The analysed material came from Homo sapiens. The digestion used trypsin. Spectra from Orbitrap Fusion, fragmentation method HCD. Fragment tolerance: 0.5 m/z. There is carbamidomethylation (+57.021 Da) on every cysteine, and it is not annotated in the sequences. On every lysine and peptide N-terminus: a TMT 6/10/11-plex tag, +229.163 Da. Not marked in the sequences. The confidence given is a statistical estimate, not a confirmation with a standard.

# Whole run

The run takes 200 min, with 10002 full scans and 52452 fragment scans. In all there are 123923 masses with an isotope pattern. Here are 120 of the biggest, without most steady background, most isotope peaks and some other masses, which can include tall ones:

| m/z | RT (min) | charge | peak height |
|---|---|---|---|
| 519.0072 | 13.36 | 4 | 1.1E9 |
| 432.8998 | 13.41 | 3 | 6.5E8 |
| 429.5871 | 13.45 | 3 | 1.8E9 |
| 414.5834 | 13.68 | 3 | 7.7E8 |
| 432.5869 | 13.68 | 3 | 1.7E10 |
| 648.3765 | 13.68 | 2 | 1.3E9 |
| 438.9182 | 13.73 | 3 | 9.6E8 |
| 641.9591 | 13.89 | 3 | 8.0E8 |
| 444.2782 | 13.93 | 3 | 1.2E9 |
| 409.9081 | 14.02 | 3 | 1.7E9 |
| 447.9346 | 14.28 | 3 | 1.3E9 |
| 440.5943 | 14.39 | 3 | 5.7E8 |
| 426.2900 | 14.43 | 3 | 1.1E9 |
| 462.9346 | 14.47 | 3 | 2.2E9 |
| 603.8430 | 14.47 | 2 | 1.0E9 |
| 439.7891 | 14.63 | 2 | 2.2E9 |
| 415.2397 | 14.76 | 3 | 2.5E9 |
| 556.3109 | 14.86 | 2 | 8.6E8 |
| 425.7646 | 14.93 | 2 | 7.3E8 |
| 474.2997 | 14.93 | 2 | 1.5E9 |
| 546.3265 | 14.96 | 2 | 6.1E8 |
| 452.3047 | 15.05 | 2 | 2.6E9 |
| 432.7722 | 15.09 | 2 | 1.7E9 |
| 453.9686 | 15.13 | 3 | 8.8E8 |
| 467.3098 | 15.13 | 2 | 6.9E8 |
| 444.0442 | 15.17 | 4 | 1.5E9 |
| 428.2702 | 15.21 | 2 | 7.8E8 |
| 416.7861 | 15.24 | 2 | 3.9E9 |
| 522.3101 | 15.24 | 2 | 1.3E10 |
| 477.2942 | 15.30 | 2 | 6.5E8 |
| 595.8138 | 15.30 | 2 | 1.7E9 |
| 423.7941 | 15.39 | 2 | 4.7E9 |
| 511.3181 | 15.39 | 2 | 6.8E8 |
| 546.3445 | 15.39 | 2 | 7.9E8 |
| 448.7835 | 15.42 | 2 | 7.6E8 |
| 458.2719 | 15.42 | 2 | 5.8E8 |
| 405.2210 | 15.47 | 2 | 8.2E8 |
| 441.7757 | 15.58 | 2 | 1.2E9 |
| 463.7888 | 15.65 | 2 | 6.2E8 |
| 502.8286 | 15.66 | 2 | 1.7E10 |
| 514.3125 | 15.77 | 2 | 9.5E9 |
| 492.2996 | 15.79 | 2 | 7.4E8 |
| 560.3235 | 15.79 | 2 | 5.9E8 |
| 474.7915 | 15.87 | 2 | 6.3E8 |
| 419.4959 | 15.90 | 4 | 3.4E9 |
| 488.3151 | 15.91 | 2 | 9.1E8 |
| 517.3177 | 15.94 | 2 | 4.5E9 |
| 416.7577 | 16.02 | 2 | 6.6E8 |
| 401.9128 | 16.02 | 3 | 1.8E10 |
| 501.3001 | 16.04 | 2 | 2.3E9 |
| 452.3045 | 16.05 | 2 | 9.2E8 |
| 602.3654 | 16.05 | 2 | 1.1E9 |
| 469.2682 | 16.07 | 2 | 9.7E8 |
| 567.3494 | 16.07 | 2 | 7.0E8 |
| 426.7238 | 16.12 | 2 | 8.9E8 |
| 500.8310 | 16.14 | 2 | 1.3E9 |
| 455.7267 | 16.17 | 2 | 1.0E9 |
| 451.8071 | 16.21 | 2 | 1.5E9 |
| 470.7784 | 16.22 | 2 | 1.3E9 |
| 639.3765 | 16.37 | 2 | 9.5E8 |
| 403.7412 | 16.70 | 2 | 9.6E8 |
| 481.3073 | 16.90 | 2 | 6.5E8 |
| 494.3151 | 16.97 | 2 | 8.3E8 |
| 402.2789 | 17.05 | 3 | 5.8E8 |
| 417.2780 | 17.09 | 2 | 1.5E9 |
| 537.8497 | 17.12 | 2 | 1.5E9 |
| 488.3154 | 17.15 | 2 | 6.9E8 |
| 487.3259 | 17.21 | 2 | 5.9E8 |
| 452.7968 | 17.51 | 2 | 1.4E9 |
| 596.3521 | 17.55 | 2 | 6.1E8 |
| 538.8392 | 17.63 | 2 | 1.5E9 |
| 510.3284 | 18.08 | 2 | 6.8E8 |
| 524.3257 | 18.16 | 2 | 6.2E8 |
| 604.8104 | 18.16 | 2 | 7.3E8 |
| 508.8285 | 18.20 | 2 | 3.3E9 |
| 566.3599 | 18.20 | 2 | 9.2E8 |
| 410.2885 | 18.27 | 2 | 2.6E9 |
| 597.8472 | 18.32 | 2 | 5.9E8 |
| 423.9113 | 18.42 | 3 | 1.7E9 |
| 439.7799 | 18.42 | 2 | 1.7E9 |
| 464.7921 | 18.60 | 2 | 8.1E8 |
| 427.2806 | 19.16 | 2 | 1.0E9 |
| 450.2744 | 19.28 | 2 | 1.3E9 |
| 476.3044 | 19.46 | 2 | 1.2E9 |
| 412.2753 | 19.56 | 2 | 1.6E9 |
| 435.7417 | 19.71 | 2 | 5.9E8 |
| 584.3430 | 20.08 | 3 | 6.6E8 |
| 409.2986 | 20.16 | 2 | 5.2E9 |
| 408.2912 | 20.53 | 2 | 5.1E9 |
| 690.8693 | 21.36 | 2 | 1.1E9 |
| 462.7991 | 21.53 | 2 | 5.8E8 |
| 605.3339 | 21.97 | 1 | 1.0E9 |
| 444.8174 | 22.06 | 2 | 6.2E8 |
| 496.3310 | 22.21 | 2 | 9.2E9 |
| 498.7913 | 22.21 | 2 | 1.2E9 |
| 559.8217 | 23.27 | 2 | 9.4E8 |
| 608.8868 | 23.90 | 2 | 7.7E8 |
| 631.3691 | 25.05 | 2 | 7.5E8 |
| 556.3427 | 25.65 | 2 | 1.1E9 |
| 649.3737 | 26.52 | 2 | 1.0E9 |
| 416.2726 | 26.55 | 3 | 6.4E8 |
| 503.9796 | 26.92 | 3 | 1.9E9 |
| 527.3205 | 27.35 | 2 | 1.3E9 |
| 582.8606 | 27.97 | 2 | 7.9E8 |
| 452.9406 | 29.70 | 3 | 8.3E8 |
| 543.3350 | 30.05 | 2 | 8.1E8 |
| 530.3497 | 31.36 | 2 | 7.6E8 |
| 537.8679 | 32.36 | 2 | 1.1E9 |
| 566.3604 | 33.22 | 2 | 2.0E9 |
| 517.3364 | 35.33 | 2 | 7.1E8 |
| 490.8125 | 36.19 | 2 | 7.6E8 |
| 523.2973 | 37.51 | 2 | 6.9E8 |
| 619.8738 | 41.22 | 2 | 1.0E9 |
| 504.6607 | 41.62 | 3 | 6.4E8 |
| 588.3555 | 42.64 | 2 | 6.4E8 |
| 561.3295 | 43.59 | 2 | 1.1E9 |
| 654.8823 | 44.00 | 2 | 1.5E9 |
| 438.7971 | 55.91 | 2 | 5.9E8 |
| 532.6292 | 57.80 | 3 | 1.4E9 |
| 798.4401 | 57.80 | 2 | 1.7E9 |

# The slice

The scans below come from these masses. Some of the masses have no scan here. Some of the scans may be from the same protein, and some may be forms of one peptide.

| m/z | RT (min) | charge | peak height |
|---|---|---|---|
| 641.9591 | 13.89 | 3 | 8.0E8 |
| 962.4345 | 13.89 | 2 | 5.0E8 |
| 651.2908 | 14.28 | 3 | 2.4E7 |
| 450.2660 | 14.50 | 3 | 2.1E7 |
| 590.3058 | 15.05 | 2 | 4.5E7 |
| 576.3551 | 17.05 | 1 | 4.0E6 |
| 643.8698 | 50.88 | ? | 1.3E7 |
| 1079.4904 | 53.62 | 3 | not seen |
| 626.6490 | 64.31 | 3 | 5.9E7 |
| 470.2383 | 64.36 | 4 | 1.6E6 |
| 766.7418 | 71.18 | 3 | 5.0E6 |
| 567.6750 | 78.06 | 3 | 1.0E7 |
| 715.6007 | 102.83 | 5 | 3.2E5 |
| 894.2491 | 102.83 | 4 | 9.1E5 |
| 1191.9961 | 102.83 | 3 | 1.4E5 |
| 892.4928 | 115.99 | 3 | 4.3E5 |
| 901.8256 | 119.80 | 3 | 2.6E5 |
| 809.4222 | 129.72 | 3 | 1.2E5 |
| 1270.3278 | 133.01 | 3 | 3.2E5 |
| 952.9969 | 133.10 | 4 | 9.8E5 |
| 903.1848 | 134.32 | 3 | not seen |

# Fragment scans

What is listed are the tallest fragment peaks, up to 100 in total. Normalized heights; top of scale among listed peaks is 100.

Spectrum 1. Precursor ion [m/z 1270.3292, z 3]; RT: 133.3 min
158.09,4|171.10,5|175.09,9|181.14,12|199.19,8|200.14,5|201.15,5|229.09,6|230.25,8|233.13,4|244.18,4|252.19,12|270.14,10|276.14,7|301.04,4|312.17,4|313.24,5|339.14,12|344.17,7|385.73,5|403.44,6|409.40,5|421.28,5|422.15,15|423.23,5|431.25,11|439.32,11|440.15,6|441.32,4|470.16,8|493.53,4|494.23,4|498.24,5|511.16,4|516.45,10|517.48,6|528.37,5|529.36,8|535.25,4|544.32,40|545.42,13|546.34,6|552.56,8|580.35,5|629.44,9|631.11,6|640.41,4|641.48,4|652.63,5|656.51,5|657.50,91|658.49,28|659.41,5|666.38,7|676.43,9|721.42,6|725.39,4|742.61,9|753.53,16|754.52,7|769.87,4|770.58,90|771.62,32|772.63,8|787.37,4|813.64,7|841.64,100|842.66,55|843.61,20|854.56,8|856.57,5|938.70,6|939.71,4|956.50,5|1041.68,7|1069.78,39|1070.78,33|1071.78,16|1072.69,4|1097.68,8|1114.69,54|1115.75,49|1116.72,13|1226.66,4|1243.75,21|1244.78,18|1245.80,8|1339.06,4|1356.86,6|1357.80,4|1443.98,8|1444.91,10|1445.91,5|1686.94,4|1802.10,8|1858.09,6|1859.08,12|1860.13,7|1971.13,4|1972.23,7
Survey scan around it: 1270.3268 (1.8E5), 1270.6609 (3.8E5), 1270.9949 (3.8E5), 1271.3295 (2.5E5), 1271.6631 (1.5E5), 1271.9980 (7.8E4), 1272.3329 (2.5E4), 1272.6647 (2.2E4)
Explained peaks: 158.09 is y1-NH3; 175.09 is y1; 276.14 is y2; 344.17 is b1; 403.44 is a2; 431.25 is b2; 439.32 is y3; 470.16 is b7^2; 516.45 is a3; 544.32 is b3; 545.42 is b3 isotope; 552.56 is y4; 629.44 is a4; 640.41 is b4-NH3; 657.50 is b4; 658.49 is b4 isotope; 666.38 is y5; 742.61 is a5; 753.53 is y6; 754.52 is y6 isotope; 770.58 is b5; 771.62 is b5 isotope; 813.64 is a6; 841.64 is b6; 842.66 is b6 isotope; 854.56 is y7; 938.70 is b7; 939.71 is b7 isotope; 1041.68 is a8; 1069.78 is b8; 1070.78 is b8 isotope; 1097.68 is y9-NH3 or y19-H2O^2; 1114.69 is y9; 1226.66 is y10-NH3; 1243.75 is y10; 1244.78 is y10 isotope; 1356.86 is y11; 1357.80 is y11 isotope; 1443.98 is y12; 1686.94 is y14; 1858.09 is y16; 1971.13 is y17
ID: NSLLIAPMPTASTAQILGNNESIEPYTSNIYTR
Match probability: 0.99
Source protein: Ribonucleoside-diphosphate reductase large subunit (RRM1, P23921)

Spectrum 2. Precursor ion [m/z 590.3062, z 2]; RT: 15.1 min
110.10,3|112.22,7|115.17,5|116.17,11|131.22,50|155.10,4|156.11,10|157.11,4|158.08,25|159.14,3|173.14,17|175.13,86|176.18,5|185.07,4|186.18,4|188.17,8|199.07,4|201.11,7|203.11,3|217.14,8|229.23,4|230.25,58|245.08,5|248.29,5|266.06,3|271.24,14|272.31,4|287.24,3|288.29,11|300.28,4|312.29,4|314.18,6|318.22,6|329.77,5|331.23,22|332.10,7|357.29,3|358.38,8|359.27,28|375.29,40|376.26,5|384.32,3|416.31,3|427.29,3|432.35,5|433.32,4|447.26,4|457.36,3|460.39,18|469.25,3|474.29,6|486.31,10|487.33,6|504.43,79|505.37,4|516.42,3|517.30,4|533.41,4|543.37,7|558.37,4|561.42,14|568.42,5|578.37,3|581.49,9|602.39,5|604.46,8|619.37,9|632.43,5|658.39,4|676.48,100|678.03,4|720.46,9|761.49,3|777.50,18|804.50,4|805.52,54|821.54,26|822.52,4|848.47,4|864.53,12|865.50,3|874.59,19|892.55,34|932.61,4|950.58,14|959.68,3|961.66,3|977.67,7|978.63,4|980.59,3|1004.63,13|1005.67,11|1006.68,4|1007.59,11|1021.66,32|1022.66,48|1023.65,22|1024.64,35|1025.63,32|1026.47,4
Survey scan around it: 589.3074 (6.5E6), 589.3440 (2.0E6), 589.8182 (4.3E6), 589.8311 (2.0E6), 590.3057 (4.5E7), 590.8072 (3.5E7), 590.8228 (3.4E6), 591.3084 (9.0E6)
Explained peaks: 175.13 is y1; 271.24 is y2-NH3; 288.29 is y2; 331.23 is a1; 358.38 is y3-NH3; 359.27 is b1; 375.29 is y3; 376.26 is y3 isotope; 432.35 is a2; 460.39 is b2; 486.31 is y4-H2O; 504.43 is y4; 505.37 is y4 isotope; 533.41 is a3; 543.37 is b3-H2O; 561.42 is b3; 581.49 is prec-H2O^2; 602.39 is y5-NH3; 619.37 is y5; 658.39 is b4-H2O; 676.48 is b4; 720.46 is y6; 777.50 is a5; 804.50 is y7-NH3; 805.52 is b5; 821.54 is y7; 822.52 is y7 isotope; 864.53 is a6; 874.59 is b6-H2O; 892.55 is b6
ID: ETTDESLR
Match probability: 0.99
Source protein: Heterogeneous nuclear ribonucleoprotein A1 (HNRNPA1, P09651) (or a close relative)

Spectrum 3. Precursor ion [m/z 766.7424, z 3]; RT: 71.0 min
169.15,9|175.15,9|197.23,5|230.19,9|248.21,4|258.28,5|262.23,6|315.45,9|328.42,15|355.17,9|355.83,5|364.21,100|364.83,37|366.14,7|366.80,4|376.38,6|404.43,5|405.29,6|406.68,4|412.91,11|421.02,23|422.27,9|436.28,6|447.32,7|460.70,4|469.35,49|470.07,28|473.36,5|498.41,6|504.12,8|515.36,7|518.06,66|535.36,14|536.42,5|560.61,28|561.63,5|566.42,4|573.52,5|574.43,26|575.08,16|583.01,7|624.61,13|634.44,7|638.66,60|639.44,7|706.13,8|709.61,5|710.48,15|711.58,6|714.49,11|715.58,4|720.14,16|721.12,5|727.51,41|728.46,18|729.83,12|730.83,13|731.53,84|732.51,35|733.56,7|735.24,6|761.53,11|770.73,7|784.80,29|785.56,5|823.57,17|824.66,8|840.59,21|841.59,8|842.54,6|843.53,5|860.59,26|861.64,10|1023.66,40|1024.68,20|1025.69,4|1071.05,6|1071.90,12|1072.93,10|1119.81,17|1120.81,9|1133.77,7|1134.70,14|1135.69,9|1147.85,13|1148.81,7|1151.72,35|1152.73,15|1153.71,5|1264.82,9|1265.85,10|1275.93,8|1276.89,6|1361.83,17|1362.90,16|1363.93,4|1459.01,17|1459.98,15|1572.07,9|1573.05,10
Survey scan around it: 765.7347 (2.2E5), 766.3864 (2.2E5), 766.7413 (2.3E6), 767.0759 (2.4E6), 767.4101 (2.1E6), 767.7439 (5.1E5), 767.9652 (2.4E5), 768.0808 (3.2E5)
Explained peaks: 175.15 is y1; 258.28 is b2^2; 262.23 is y2; 364.21 is b4^2; 405.29 is y3-NH3; 421.02 is b5^2; 422.27 is y3; 469.35 is b6^2; 498.41 is b2-NH3; 515.36 is b2; 518.06 is b7^2; 535.36 is y4; 536.42 is y4 isotope; 574.43 is b8^2; 634.44 is y5; 638.66 is b9^2; 709.61 is b4-H2O; 710.48 is b4-NH3; 711.58 is b4-NH3 isotope; 714.49 is y6-NH3; 715.58 is y6-NH3 isotope; 720.14 is b10^2; 727.51 is b4; 728.46 is b4 isotope; 729.83 is y12^2; 731.53 is y6; 732.51 is y6 isotope; 784.80 is b11^2; 823.57 is b5-NH3; 824.66 is b5-NH3 isotope; 840.59 is b5; 841.59 is b5 isotope; 860.59 is y7; 861.64 is y7 isotope; 1023.66 is y8; 1024.68 is y8 isotope; 1133.77 is y9-H2O; 1134.70 is y9-NH3; 1135.69 is y9-NH3 isotope; 1147.85 is b8; 1148.81 is b8 isotope; 1151.72 is y9; 1152.73 is y9 isotope; 1264.82 is y10; 1275.93 is b9; 1276.89 is b9 isotope; 1361.83 is y11; 1362.90 is y11 isotope; 1459.01 is y12; 1459.98 is y12 isotope; 1572.07 is y13; 1573.05 is y13 isotope
ID: ERPDLPPIQYEPVLCSR
Match probability: 0.99
Source protein: Protein transport protein Sec23A (SEC23A, Q15436)

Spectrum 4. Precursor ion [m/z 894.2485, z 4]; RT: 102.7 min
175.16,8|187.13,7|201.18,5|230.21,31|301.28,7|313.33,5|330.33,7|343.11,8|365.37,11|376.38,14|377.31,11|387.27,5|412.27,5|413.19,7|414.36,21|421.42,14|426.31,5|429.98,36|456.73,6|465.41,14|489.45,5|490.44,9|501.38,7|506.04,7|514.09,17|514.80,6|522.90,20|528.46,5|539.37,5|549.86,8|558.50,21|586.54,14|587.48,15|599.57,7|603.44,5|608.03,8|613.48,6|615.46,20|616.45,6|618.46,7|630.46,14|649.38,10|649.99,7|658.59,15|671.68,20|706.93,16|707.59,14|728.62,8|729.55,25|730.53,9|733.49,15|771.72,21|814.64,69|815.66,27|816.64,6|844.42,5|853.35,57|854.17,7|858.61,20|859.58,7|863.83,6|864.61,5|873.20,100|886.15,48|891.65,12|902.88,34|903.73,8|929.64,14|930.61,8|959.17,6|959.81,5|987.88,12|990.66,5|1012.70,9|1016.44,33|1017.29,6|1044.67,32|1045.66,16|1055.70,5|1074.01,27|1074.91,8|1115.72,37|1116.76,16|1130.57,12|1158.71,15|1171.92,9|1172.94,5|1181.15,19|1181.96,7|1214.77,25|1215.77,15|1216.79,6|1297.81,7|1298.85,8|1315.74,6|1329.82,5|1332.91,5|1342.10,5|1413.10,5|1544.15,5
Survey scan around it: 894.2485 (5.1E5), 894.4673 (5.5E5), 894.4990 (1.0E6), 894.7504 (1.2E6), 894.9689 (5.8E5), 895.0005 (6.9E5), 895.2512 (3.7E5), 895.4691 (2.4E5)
Explained peaks: 301.28 is b1; 365.37 is b5^2; 376.38 is y1; 414.36 is b2; 429.98 is b6^2; 465.41 is b7^2; 489.45 is y2; 501.38 is b3; 522.90 is b8^2; 558.50 is b9^2; 586.54 is y3-NH3 or y6^2; 587.48 is a4; 603.44 is y3; 608.03 is b10^2; 615.46 is b4; 616.45 is b4 isotope; 671.68 is y8^2; 729.55 is b5; 730.53 is b5 isotope; 771.72 is y10^2; 814.64 is y5; 815.66 is y5 isotope; 853.35 is y11^2; 858.61 is b6; 859.58 is b6 isotope; 886.15 is b16^2; 902.88 is y12^2; 929.64 is b7; 930.61 is b7 isotope; 959.17 is y13^2; 987.88 is y14^2; 1016.44 is y15^2; 1044.67 is b8; 1045.66 is b8 isotope; 1074.01 is y16^2; 1115.72 is b9; 1116.76 is b9 isotope; 1130.57 is y17^2; 1171.92 is y6; 1172.94 is y6 isotope; 1181.15 is y18^2; 1214.77 is b10; 1215.77 is b10 isotope; 1297.81 is b11-H2O; 1298.85 is b11-NH3; 1315.74 is b11; 1342.10 is y8; 1413.10 is y9
ID: AISNNEADAVTLDGGLVYEAGLKPNNLK
Match probability: 0.99
Source protein: Serotransferrin (TF, Q29443, Bos taurus), a common contaminant

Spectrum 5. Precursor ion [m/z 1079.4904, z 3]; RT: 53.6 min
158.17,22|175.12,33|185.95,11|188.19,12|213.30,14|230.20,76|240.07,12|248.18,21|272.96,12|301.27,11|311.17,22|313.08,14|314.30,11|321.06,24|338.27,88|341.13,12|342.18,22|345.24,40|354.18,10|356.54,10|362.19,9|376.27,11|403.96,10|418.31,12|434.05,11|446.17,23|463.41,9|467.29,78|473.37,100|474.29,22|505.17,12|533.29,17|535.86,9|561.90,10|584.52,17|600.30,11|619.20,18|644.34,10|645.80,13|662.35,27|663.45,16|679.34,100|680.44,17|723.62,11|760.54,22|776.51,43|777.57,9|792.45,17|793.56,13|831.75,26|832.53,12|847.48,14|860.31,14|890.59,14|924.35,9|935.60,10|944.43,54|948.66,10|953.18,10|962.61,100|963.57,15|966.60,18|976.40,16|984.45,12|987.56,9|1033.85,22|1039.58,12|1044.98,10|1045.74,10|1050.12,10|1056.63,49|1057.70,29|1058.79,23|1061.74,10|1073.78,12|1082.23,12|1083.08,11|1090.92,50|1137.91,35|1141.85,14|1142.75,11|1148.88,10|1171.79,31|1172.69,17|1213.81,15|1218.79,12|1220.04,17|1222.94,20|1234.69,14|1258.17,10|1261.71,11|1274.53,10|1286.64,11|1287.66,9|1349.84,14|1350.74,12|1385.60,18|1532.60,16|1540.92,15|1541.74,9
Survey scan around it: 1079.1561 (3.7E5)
Explained peaks: 158.17 is y1-NH3; 175.12 is y1; 338.27 is y2; 345.24 is b1; 418.31 is a2; 446.17 is b2; 467.29 is y3; 533.29 is b3; 662.35 is b4 or y5-NH3; 679.34 is y5; 680.44 is y5 isotope; 776.51 is b5; 777.57 is b5 isotope; 792.45 is y6; 847.48 is b6; 944.43 is y13^2 or b7-H2O; 962.61 is b7; 963.57 is b7 isotope; 1039.58 is y8-NH3; 1044.98 is y15^2; 1056.63 is y8; 1057.70 is y8 isotope; 1090.92 is b16^2; 1137.91 is y17^2; 1171.79 is y9 or b17^2; 1222.94 is b18^2; 1234.69 is b10; 1286.64 is y10
ID: DTSENADGQSDENKDDYTIPDEYR as its M+1 isotope
Match probability: 0.75
Runners-up: DTSENADGQ(+0.98)SDENKDDYTIPDEYR - 0.10; DTSENADGQSDEN(+0.98)KDDYTIPDEYR - 0.05
Source protein: Matrin-3 (MATR3, P43243)

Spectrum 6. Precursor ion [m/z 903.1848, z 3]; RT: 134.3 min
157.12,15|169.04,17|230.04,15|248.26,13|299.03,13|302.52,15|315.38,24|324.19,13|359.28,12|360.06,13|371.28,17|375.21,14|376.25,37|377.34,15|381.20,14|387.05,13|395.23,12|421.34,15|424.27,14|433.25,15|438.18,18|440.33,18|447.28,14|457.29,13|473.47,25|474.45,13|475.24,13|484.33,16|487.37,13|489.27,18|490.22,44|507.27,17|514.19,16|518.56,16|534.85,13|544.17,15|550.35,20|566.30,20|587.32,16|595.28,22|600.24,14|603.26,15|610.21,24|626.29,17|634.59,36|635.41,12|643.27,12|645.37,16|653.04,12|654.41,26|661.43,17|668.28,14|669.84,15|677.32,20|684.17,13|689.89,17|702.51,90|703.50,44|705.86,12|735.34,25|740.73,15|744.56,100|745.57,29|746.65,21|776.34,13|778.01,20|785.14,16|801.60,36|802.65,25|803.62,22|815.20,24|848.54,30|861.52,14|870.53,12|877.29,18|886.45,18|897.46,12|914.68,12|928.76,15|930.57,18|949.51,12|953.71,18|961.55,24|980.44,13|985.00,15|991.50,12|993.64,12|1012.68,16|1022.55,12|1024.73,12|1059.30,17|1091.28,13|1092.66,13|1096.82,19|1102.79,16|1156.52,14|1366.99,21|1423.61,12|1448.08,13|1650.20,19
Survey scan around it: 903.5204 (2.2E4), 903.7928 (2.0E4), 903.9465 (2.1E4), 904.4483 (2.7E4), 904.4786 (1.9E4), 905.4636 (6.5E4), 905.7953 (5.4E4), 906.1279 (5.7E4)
Explained peaks: 376.25 is y1; 433.25 is y2; 490.22 is y3; 634.59 is b11^2; 645.37 is b4; 684.17 is b12^2; 702.51 is y5; 703.50 is y5 isotope; 744.56 is b5; 745.57 is b5 isotope; 801.60 is y6; 914.68 is y7; 928.76 is b7; 953.71 is b17^2; 1096.82 is b9; 1366.99 is b12
ID: TSVQVPSPANGVIEALLVPDGGK as its M+1 isotope
Match probability: 0.65
Runners-up: TSVQVPSPAN(+0.98)GVIEALLVPDGGK - 0.35
The 1 Da shift has two readings: isotope or deamidation.
Source protein: Dihydrolipoyllysine-residue succinyltransferase component of 2-oxoglutarate dehydrogenase complex, mitochondrial (DLST, P36957)

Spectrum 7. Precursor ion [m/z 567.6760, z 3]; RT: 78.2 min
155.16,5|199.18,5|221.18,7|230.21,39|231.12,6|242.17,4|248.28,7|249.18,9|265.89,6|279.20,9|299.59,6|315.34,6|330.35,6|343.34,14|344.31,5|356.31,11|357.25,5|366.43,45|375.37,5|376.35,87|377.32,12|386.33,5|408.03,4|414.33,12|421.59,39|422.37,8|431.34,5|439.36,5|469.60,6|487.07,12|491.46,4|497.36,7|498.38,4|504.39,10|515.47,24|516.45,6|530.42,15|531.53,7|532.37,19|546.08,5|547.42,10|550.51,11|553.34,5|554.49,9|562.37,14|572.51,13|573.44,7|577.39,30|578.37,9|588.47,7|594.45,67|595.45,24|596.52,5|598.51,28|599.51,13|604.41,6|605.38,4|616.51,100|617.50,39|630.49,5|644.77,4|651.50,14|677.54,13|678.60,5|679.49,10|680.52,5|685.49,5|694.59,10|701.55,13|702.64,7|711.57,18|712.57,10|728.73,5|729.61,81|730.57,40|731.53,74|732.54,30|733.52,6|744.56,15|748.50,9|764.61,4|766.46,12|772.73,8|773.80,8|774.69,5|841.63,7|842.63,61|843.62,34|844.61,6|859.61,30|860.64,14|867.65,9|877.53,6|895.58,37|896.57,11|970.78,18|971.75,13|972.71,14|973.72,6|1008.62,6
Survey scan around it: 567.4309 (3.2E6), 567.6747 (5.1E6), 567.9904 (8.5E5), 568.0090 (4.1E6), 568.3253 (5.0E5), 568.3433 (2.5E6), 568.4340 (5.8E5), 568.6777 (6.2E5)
Explained peaks: 315.34 is a1; 343.34 is b1; 356.31 is b5-H2O^2; 366.43 is y4^2; 376.35 is y1; 377.32 is y1 isotope; 487.07 is y6^2; 550.51 is b8-H2O^2; 630.49 is b4; 711.57 is b5-H2O; 712.57 is b5-H2O isotope; 729.61 is b5; 730.57 is b5 isotope; 731.53 is y4; 732.54 is y4 isotope; 842.63 is b6; 843.62 is b6 isotope; 859.61 is y5; 860.64 is y5 isotope; 970.78 is b7; 971.75 is b7 isotope; 972.71 is y6; 973.72 is y6 isotope
ID: LSSLVIQM(+15.99)AHK
Match probability: 0.90
Source protein: A-kinase anchor protein 4 (AKAP4, Q5JQC9)

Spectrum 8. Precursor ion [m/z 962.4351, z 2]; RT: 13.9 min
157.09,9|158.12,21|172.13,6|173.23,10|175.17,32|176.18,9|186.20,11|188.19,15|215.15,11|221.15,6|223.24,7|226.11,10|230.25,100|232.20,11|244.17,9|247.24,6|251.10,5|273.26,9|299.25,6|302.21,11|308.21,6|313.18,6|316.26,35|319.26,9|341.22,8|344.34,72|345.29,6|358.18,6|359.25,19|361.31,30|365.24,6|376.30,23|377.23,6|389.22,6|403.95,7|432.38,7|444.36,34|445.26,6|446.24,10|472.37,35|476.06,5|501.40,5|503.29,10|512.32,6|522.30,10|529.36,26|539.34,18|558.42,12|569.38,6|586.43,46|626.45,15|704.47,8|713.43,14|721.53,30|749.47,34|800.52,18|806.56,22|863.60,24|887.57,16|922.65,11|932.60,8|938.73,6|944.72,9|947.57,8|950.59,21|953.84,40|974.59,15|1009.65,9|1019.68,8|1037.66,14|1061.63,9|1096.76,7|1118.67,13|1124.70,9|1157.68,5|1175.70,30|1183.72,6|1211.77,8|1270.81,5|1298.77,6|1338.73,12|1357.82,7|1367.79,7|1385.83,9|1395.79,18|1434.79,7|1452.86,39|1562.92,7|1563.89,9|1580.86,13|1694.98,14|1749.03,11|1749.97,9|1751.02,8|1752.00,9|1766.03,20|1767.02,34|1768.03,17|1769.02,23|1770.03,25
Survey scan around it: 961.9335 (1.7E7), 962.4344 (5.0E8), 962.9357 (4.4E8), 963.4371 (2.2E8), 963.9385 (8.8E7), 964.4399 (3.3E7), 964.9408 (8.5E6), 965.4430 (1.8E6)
Explained peaks: 158.12 is y1-NH3; 175.17 is y1; 215.15 is y2-NH3; 232.20 is y2; 302.21 is y3-NH3; 316.26 is a1; 319.26 is y3; 344.34 is b1; 359.25 is y4-NH3; 376.30 is y4; 377.23 is y4 isotope; 444.36 is a2; 472.37 is b2; 501.40 is a3; 512.32 is b3-NH3; 522.30 is y5-NH3 or y11-H2O^2; 529.36 is b3; 539.34 is y5; 558.42 is a4; 569.38 is b4-NH3; 586.43 is b4; 626.45 is y6; 713.43 is y7; 721.53 is a5; 749.47 is b5; 800.52 is y8; 806.56 is b6; 863.60 is b7; 887.57 is y9; 922.65 is a8; 932.60 is b8-H2O; 950.59 is b8; 953.84 is prec-H2O^2; 974.59 is y10; 1019.68 is b9-H2O; 1037.66 is b9; 1061.63 is y11; 1118.67 is y12; 1124.70 is b10; 1157.68 is y13-H2O; 1175.70 is y13; 1183.72 is a11; 1211.77 is b11; 1298.77 is b12; 1338.73 is y14; 1357.82 is a13; 1367.79 is b13-H2O; 1385.83 is b13; 1395.79 is y15; 1434.79 is y16-H2O; 1452.86 is y16; 1580.86 is y17
ID: NQGGYGGSSSSSSYGSGR
Match probability: 0.99
Source protein: Heterogeneous nuclear ribonucleoprotein A1 (HNRNPA1, P09651) (or a close relative)

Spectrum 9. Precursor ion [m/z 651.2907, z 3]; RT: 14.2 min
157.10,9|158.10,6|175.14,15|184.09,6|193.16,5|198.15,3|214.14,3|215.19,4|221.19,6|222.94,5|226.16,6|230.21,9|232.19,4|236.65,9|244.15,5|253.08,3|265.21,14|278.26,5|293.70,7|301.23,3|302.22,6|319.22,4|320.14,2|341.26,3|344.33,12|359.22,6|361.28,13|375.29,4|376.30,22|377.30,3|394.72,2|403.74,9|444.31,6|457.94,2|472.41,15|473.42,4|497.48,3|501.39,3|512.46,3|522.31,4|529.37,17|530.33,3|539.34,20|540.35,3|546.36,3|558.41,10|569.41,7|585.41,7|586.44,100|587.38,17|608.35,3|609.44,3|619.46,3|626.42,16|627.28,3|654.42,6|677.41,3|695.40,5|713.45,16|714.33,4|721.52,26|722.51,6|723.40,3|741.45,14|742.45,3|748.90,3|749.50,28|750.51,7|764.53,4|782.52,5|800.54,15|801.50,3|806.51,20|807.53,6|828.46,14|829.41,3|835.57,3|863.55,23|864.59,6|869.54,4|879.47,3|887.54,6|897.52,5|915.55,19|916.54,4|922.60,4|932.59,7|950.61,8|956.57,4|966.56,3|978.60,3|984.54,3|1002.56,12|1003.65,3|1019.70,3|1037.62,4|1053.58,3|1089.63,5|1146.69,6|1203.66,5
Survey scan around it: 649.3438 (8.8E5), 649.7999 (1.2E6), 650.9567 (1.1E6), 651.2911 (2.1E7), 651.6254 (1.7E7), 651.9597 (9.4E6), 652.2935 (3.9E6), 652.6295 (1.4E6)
Explained peaks: 175.14 is y1; 215.19 is y2-NH3; 232.19 is y2; 302.22 is y3-NH3; 319.22 is y3; 344.33 is b1; 376.30 is y4; 377.30 is y4 isotope; 472.41 is b2; 473.42 is b2 isotope; 501.39 is a3; 522.31 is y5-NH3; 529.37 is b3; 530.33 is b3 isotope; 539.34 is y5; 540.35 is y5 isotope; 558.41 is a4; 569.41 is b4-NH3; 586.44 is b4; 587.38 is b4 isotope; 608.35 is y6-H2O; 626.42 is y6; 627.28 is y6 isotope; 695.40 is y7-H2O; 713.45 is y7; 714.33 is y7 isotope; 721.52 is a5; 749.50 is b5; 750.51 is b5 isotope; 800.54 is y8; 801.50 is y8 isotope; 806.51 is b6; 807.53 is b6 isotope; 863.55 is b7; 864.59 is b7 isotope; 915.55 is y9; 916.54 is y9 isotope; 932.59 is b8-H2O; 950.61 is b8; 1002.56 is y10; 1003.65 is y10 isotope; 1037.62 is b9; 1089.63 is y11; 1203.66 is y13
ID: NQGGYGGSSS(+27.99)SSSYGSGR
Match probability: 0.30
Runners-up: NQGGYGGSSSSS(+27.99)SYGSGR - 0.20; NQGGYGGSSSS(+27.99)SSYGSGR - 0.20; NQGGYGGSS(+27.99)SSSSYGSGR - 0.10; anything else - 0.20
The fragments leave the site open.
Source protein: Heterogeneous nuclear ribonucleoprotein A1 (HNRNPA1, P09651) (or a close relative)

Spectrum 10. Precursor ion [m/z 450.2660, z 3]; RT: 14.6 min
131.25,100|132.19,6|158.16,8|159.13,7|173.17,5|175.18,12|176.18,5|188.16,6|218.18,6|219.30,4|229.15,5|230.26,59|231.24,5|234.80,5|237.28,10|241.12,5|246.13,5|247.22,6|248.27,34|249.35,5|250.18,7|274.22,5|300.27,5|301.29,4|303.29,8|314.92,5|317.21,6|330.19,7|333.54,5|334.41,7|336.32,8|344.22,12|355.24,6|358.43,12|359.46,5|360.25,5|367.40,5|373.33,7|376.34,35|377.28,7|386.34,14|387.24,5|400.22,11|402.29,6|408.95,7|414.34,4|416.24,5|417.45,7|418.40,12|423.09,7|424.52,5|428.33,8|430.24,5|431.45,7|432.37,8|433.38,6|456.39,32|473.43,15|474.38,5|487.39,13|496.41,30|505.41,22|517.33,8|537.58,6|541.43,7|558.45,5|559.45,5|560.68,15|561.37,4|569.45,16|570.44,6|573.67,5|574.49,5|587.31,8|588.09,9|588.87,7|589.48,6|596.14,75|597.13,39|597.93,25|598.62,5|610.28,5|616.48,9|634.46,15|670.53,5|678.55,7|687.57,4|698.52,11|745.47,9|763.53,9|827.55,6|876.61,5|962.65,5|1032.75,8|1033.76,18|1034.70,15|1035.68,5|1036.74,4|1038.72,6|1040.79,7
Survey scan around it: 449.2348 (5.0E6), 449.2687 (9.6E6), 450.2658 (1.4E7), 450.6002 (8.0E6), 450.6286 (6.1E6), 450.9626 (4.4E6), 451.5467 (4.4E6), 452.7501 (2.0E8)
Explained peaks: 237.28 is b2^2; 317.21 is b1; 358.43 is b4^2 or y1-H2O; 376.34 is y1; 377.28 is y1 isotope; 456.39 is b2-NH3; 473.43 is b2; 474.38 is b2 isotope; 487.39 is b6^2 or y2-H2O; 505.41 is y2; 558.45 is a3; 569.45 is b3-NH3; 570.44 is b3-NH3 isotope; 616.48 is y3-H2O; 634.46 is y3; 698.52 is b4-NH3; 745.47 is y4-H2O; 763.53 is y4; 876.61 is y5; 1032.75 is y6
ID: SRLEEEK
Match probability: 0.40
Runners-up: SRIEEEK - 0.40; RSLEEEK - 0.20
Source protein: Cyclic nucleotide-gated channel beta-1 (CNGB1, Q14028) (or a close relative), if the peptide is right

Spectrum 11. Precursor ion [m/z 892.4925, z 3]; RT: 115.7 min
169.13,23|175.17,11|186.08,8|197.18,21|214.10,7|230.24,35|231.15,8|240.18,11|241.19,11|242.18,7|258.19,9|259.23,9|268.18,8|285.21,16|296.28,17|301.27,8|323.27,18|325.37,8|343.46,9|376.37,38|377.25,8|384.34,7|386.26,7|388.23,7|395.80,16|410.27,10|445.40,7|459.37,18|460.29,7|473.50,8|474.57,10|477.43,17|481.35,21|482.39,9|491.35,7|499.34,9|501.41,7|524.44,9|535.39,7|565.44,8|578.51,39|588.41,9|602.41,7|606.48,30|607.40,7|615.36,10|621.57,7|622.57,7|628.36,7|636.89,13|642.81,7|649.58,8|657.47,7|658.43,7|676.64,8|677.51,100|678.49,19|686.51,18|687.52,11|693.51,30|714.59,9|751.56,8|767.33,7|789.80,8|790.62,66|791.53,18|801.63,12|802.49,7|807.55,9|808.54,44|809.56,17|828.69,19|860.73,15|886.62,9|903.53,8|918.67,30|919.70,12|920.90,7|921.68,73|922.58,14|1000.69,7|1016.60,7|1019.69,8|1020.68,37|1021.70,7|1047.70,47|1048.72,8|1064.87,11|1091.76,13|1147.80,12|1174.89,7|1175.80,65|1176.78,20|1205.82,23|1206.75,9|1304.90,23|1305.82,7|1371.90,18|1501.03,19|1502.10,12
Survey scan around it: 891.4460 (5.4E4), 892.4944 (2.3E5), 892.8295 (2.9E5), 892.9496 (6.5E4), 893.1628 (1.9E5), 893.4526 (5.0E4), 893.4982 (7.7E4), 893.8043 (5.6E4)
Explained peaks: 230.24 is b3^2; 301.27 is b1; 376.37 is y1; 377.25 is y1 isotope; 388.23 is b2; 459.37 is b3; 460.29 is b3 isotope; 477.43 is y2; 578.51 is y3; 588.41 is b4-H2O or b9^2; 606.48 is b4; 607.40 is b4 isotope; 636.89 is b10^2; 677.51 is b5; 678.49 is b5 isotope; 686.51 is b11^2; 693.51 is y4; 790.62 is b6; 808.54 is y5; 809.56 is y5 isotope; 828.69 is b14^2; 886.62 is prec-H2O^3; 918.67 is b7; 919.70 is b7 isotope; 921.68 is y6; 922.58 is y6 isotope; 1019.69 is a8; 1020.68 is y7; 1021.70 is y7 isotope; 1047.70 is b8; 1048.72 is b8 isotope; 1091.76 is y8; 1147.80 is a9; 1175.80 is b9; 1176.78 is b9 isotope; 1205.82 is y9; 1206.75 is y9 isotope; 1304.90 is y10; 1305.82 is y10 isotope; 1371.90 is b11; 1501.03 is y12; 1502.10 is y12 isotope
ID: ASAFALQEQPVVNAVIDDTTK
Match probability: 0.99
Source protein: Dihydrolipoyllysine-residue succinyltransferase component of 2-oxoglutarate dehydrogenase complex, mitochondrial (DLST, P36957)

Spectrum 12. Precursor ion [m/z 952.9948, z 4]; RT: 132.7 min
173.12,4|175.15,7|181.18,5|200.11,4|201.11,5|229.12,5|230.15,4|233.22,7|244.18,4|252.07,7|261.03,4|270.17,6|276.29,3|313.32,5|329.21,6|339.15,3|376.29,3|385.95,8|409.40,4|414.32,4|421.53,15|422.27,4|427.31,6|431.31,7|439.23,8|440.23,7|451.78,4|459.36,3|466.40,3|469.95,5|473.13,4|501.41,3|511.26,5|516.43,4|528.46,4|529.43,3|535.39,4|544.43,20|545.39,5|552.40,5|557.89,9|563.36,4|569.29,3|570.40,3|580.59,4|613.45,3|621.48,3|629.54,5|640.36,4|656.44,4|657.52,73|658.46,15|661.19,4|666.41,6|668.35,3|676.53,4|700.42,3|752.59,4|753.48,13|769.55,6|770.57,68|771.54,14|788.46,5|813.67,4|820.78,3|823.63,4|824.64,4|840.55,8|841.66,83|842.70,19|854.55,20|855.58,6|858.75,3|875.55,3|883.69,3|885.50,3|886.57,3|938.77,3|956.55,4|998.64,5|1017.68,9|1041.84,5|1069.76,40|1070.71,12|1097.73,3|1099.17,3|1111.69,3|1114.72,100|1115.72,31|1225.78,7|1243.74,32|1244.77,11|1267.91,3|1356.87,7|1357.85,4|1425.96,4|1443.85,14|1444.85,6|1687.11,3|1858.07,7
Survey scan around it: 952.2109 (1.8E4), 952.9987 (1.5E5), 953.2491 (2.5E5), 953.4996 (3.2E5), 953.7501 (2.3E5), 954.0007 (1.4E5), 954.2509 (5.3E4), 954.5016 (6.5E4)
Same neutral mass as scan 1, in a different charge state. Recurring here: scan 1's y5, y6, y7, y9, y10, y11, y12 and y16.
Explained peaks: 175.15 is y1; 276.29 is y2; 414.32 is b2-NH3; 421.53 is b6^2; 422.27 is y3-NH3; 431.31 is b2; 439.23 is y3; 516.43 is a3; 544.43 is b3; 545.39 is b3 isotope; 552.40 is y4; 557.89 is y9^2; 629.54 is a4; 657.52 is b4; 658.46 is b4 isotope; 666.41 is y5; 752.59 is b5-H2O; 753.48 is y6; 770.57 is b5; 771.54 is b5 isotope; 813.67 is a6; 823.63 is b6-H2O; 841.66 is b6; 842.70 is b6 isotope; 854.55 is y7; 855.58 is y7 isotope; 938.77 is b7; 1017.68 is y8; 1069.76 is b8; 1070.71 is b8 isotope; 1114.72 is y9; 1115.72 is y9 isotope; 1225.78 is y10-H2O; 1243.74 is y10; 1244.77 is y10 isotope; 1267.91 is b10; 1356.87 is y11; 1357.85 is y11 isotope; 1425.96 is b12; 1443.85 is y12; 1444.85 is y12 isotope; 1858.07 is y16
ID: NSLLIAPMPTASTAQILGNNESIEPYTSNIYTR
Match probability: 0.99
Source protein: Ribonucleoside-diphosphate reductase large subunit (RRM1, P23921)

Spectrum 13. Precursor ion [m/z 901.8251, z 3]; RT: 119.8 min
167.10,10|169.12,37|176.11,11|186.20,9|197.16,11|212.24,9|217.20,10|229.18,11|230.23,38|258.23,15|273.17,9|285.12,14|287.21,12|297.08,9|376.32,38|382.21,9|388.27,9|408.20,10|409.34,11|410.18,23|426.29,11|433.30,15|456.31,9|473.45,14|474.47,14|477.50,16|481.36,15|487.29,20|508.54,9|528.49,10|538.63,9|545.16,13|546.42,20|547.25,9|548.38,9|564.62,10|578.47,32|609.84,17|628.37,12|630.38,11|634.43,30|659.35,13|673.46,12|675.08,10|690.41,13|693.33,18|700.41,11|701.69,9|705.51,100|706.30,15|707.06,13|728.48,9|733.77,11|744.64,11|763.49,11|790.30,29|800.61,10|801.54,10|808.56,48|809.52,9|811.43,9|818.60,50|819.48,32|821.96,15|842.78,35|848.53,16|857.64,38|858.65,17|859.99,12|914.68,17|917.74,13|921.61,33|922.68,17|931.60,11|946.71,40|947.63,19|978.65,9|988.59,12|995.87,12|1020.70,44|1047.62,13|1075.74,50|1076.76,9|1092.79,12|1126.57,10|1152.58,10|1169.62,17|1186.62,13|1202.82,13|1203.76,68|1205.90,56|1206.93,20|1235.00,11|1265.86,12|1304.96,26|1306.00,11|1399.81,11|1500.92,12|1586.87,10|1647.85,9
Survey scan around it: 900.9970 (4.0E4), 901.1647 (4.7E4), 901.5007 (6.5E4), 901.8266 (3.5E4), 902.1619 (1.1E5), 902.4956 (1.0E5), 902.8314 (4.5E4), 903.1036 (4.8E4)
Relative to scan 11, this peptide measures about 28.00 Da heavier. Shared peaks include scan 11's y2, y3, y5, y6, y7, y9, y10 and y12. Moved by the same mass: scan 11's b4 to 634.43, b5 to 705.51, b6 to 818.60, b7 to 946.71, b8 to 1075.74.
Explained peaks: 376.32 is y1; 388.27 is a2; 477.50 is y2; 546.42 is y8^2; 578.47 is y3; 634.43 is b4; 700.41 is b11^2; 705.51 is b5; 800.61 is b6-H2O; 808.56 is y5; 809.52 is y5 isotope; 818.60 is b6; 819.48 is b6 isotope; 842.78 is b14^2; 921.61 is y6; 922.68 is y6 isotope; 946.71 is b7; 947.63 is b7 isotope; 1020.70 is y7; 1075.74 is b8; 1076.76 is b8 isotope; 1203.76 is b9; 1205.90 is y9; 1206.93 is y9 isotope; 1304.96 is y10; 1306.00 is y10 isotope; 1399.81 is b11; 1500.92 is y12
ID: AS(+27.99)AFALQEQPVVNAVIDDTTK
Match probability: 0.75
Runners-up: anything else - 0.25
Source protein: Dihydrolipoyllysine-residue succinyltransferase component of 2-oxoglutarate dehydrogenase complex, mitochondrial (DLST, P36957), if the peptide is right

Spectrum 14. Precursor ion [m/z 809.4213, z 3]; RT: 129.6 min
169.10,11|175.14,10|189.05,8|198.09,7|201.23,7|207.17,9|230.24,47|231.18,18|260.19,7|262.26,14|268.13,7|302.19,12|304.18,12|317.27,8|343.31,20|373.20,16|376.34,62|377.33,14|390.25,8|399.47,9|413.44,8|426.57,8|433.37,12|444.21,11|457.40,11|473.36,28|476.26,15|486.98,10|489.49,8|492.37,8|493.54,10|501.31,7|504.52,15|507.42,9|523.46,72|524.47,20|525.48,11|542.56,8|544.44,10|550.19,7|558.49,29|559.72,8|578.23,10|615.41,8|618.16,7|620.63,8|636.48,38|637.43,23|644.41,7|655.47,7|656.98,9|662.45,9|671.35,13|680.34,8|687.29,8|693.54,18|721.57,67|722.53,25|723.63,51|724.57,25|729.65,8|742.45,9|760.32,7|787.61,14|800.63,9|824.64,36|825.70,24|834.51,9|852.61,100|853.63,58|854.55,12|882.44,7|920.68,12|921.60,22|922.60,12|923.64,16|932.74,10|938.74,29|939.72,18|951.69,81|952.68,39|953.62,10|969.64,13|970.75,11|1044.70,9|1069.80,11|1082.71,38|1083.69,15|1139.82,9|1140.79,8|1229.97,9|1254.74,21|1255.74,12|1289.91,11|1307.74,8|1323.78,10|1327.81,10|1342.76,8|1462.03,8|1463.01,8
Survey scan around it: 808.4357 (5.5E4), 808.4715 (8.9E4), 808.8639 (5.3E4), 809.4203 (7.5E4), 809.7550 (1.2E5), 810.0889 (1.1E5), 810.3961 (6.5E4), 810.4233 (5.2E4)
Explained peaks: 189.05 is y1^2; 262.26 is y2^2; 343.31 is b1; 376.34 is y1; 377.33 is y1 isotope; 473.36 is a3; 501.31 is b3; 523.46 is y2; 524.47 is y2 isotope; 558.49 is b4; 636.48 is y3; 644.41 is y9^2; 662.45 is b11-H2O^2; 693.54 is a5; 721.57 is b5; 722.53 is b5 isotope; 723.63 is y4; 724.57 is y4 isotope; 729.65 is y11-H2O^2; 824.64 is y5; 825.70 is y5 isotope; 834.51 is b6-H2O; 852.61 is b6 or b14^2; 920.68 is y6-H2O; 923.64 is a7; 938.74 is y6; 939.72 is y6 isotope; 951.69 is b7; 1082.71 is b8; 1083.69 is b8 isotope; 1139.82 is b9; 1140.79 is b9 isotope; 1254.74 is b10; 1255.74 is b10 isotope; 1323.78 is b11-H2O; 1327.81 is y10-NH3
ID: LTGGYMVMGDSFNTSLFK
Match probability: 0.99
Source protein: Protein transport protein Sec23A (SEC23A, Q15436) (or a close relative)

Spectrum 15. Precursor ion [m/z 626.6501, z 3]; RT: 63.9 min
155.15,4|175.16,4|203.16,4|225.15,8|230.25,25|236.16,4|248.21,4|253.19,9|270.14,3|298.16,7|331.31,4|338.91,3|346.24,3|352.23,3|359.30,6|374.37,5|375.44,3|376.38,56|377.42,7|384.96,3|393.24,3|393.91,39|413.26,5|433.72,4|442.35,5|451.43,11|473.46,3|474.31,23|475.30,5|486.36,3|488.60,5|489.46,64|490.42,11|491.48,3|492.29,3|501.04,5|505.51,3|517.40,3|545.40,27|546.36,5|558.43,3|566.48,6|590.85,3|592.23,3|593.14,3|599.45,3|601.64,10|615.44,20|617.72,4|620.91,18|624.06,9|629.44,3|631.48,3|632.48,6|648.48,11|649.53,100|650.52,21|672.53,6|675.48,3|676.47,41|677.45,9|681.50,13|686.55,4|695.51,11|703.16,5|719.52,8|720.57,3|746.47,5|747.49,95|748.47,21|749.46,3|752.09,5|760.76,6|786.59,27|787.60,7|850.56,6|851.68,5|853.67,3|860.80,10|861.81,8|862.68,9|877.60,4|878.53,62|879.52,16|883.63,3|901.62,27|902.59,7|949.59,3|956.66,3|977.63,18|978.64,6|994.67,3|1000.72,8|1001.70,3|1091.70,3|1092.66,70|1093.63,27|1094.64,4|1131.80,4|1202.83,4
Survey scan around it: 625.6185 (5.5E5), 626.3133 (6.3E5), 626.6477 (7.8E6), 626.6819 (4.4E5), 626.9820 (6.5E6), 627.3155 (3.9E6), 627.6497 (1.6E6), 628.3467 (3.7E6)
Explained peaks: 331.31 is a1; 359.30 is b1; 376.38 is y1; 377.42 is y1 isotope; 393.91 is y4^2; 451.43 is y5^2; 474.31 is b2; 475.30 is b2 isotope; 489.46 is y2; 490.42 is y2 isotope; 517.40 is a3; 545.40 is b3; 546.36 is b3 isotope; 566.48 is y7^2; 615.44 is b9^2; 620.91 is prec-H2O^3; 631.48 is y3-H2O; 632.48 is y3-NH3; 648.48 is a4; 649.53 is y3; 650.52 is y3 isotope; 676.47 is b4; 677.45 is b4 isotope; 695.51 is b10^2; 703.16 is y10^2; 747.49 is b5; 748.47 is b5 isotope; 786.59 is y4; 787.60 is y4 isotope; 878.53 is b6; 879.52 is b6 isotope; 883.63 is y5-H2O; 901.62 is y5; 902.59 is y5 isotope; 977.63 is b7; 978.64 is b7 isotope; 1000.72 is y6; 1001.70 is y6 isotope; 1092.66 is b8; 1093.63 is b8 isotope; 1131.80 is y7; 1202.83 is y8
ID: EDAMAMVDHCLK
Match probability: 0.99
Source protein: Matrin-3 (MATR3, P43243)

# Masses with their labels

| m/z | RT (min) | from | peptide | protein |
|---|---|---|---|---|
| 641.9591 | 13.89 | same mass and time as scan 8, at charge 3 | NQGGYGGSSSSSSYGSGR | HNRNPA1 (or a close relative) |
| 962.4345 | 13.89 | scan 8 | NQGGYGGSSSSSSYGSGR | HNRNPA1 (or a close relative) |
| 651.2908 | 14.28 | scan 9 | NQGGYGGSSS(+27.99)SSSYGSGR (site uncertain) | HNRNPA1 (or a close relative) |
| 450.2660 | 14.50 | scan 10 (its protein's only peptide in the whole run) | SRLEEEK (only a guess) | CNGB1 (or a close relative), if the peptide is right (rests on one peptide) |
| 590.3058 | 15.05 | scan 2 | ETTDESLR | HNRNPA1 (or a close relative) |
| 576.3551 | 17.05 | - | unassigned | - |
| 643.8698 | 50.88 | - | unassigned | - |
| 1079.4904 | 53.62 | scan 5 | DTSENADGQSDENKDDYTIPDEYR as its M+1 isotope (modification uncertain) | MATR3 |
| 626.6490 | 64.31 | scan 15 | EDAMAMVDHCLK | MATR3 |
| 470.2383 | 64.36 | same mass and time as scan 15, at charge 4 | EDAMAMVDHCLK | MATR3 |
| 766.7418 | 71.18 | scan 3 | ERPDLPPIQYEPVLCSR | SEC23A |
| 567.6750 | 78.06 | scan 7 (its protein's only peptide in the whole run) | LSSLVIQM(+15.99)AHK | AKAP4 (rests on one peptide) |
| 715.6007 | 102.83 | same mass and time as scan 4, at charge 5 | AISNNEADAVTLDGGLVYEAGLKPNNLK | TF of Bos taurus, a contaminant |
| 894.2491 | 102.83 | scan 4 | AISNNEADAVTLDGGLVYEAGLKPNNLK | TF of Bos taurus, a contaminant |
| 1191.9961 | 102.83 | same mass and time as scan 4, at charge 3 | AISNNEADAVTLDGGLVYEAGLKPNNLK | TF of Bos taurus, a contaminant |
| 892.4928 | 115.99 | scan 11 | ASAFALQEQPVVNAVIDDTTK | DLST |
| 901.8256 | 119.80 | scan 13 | AS(+27.99)AFALQEQPVVNAVIDDTTK (uncertain) | DLST, if the peptide is right |
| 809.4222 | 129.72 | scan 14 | LTGGYMVMGDSFNTSLFK | SEC23A (or a close relative) |
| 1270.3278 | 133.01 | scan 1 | NSLLIAPMPTASTAQILGNNESIEPYTSNIYTR | RRM1 |
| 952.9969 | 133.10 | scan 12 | NSLLIAPMPTASTAQILGNNESIEPYTSNIYTR | RRM1 |
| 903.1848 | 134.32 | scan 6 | TSVQVPSPANGVIEALLVPDGGK as its M+1 isotope (uncertain) | DLST |

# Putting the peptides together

- Scans 2, 8 and 9: 2 peptides of Heterogeneous nuclear ribonucleoprotein A1 (HNRNPA1, P09651). These scans cover residues 24-31 and 353-370 of its 372 residues. Each could also come from a close relative.
- Scans 3 and 14: 2 peptides of Protein transport protein Sec23A (SEC23A, Q15436). These scans cover residues 47-63 and 366-383 of its 765 residues. 1 of the peptides could also come from a close relative.
- Scans 5 and 15: 2 peptides of Matrin-3 (MATR3, P43243). These scans cover residues 543-554 and 757-780 of its 847 residues.
- Scans 6 and 11: 2 peptides of Dihydrolipoyllysine-residue succinyltransferase component of 2-oxoglutarate dehydrogenase complex, mitochondrial (DLST, P36957). These scans cover residues 111-133 and 287-307 of its 453 residues. Scan 13 may belong here too.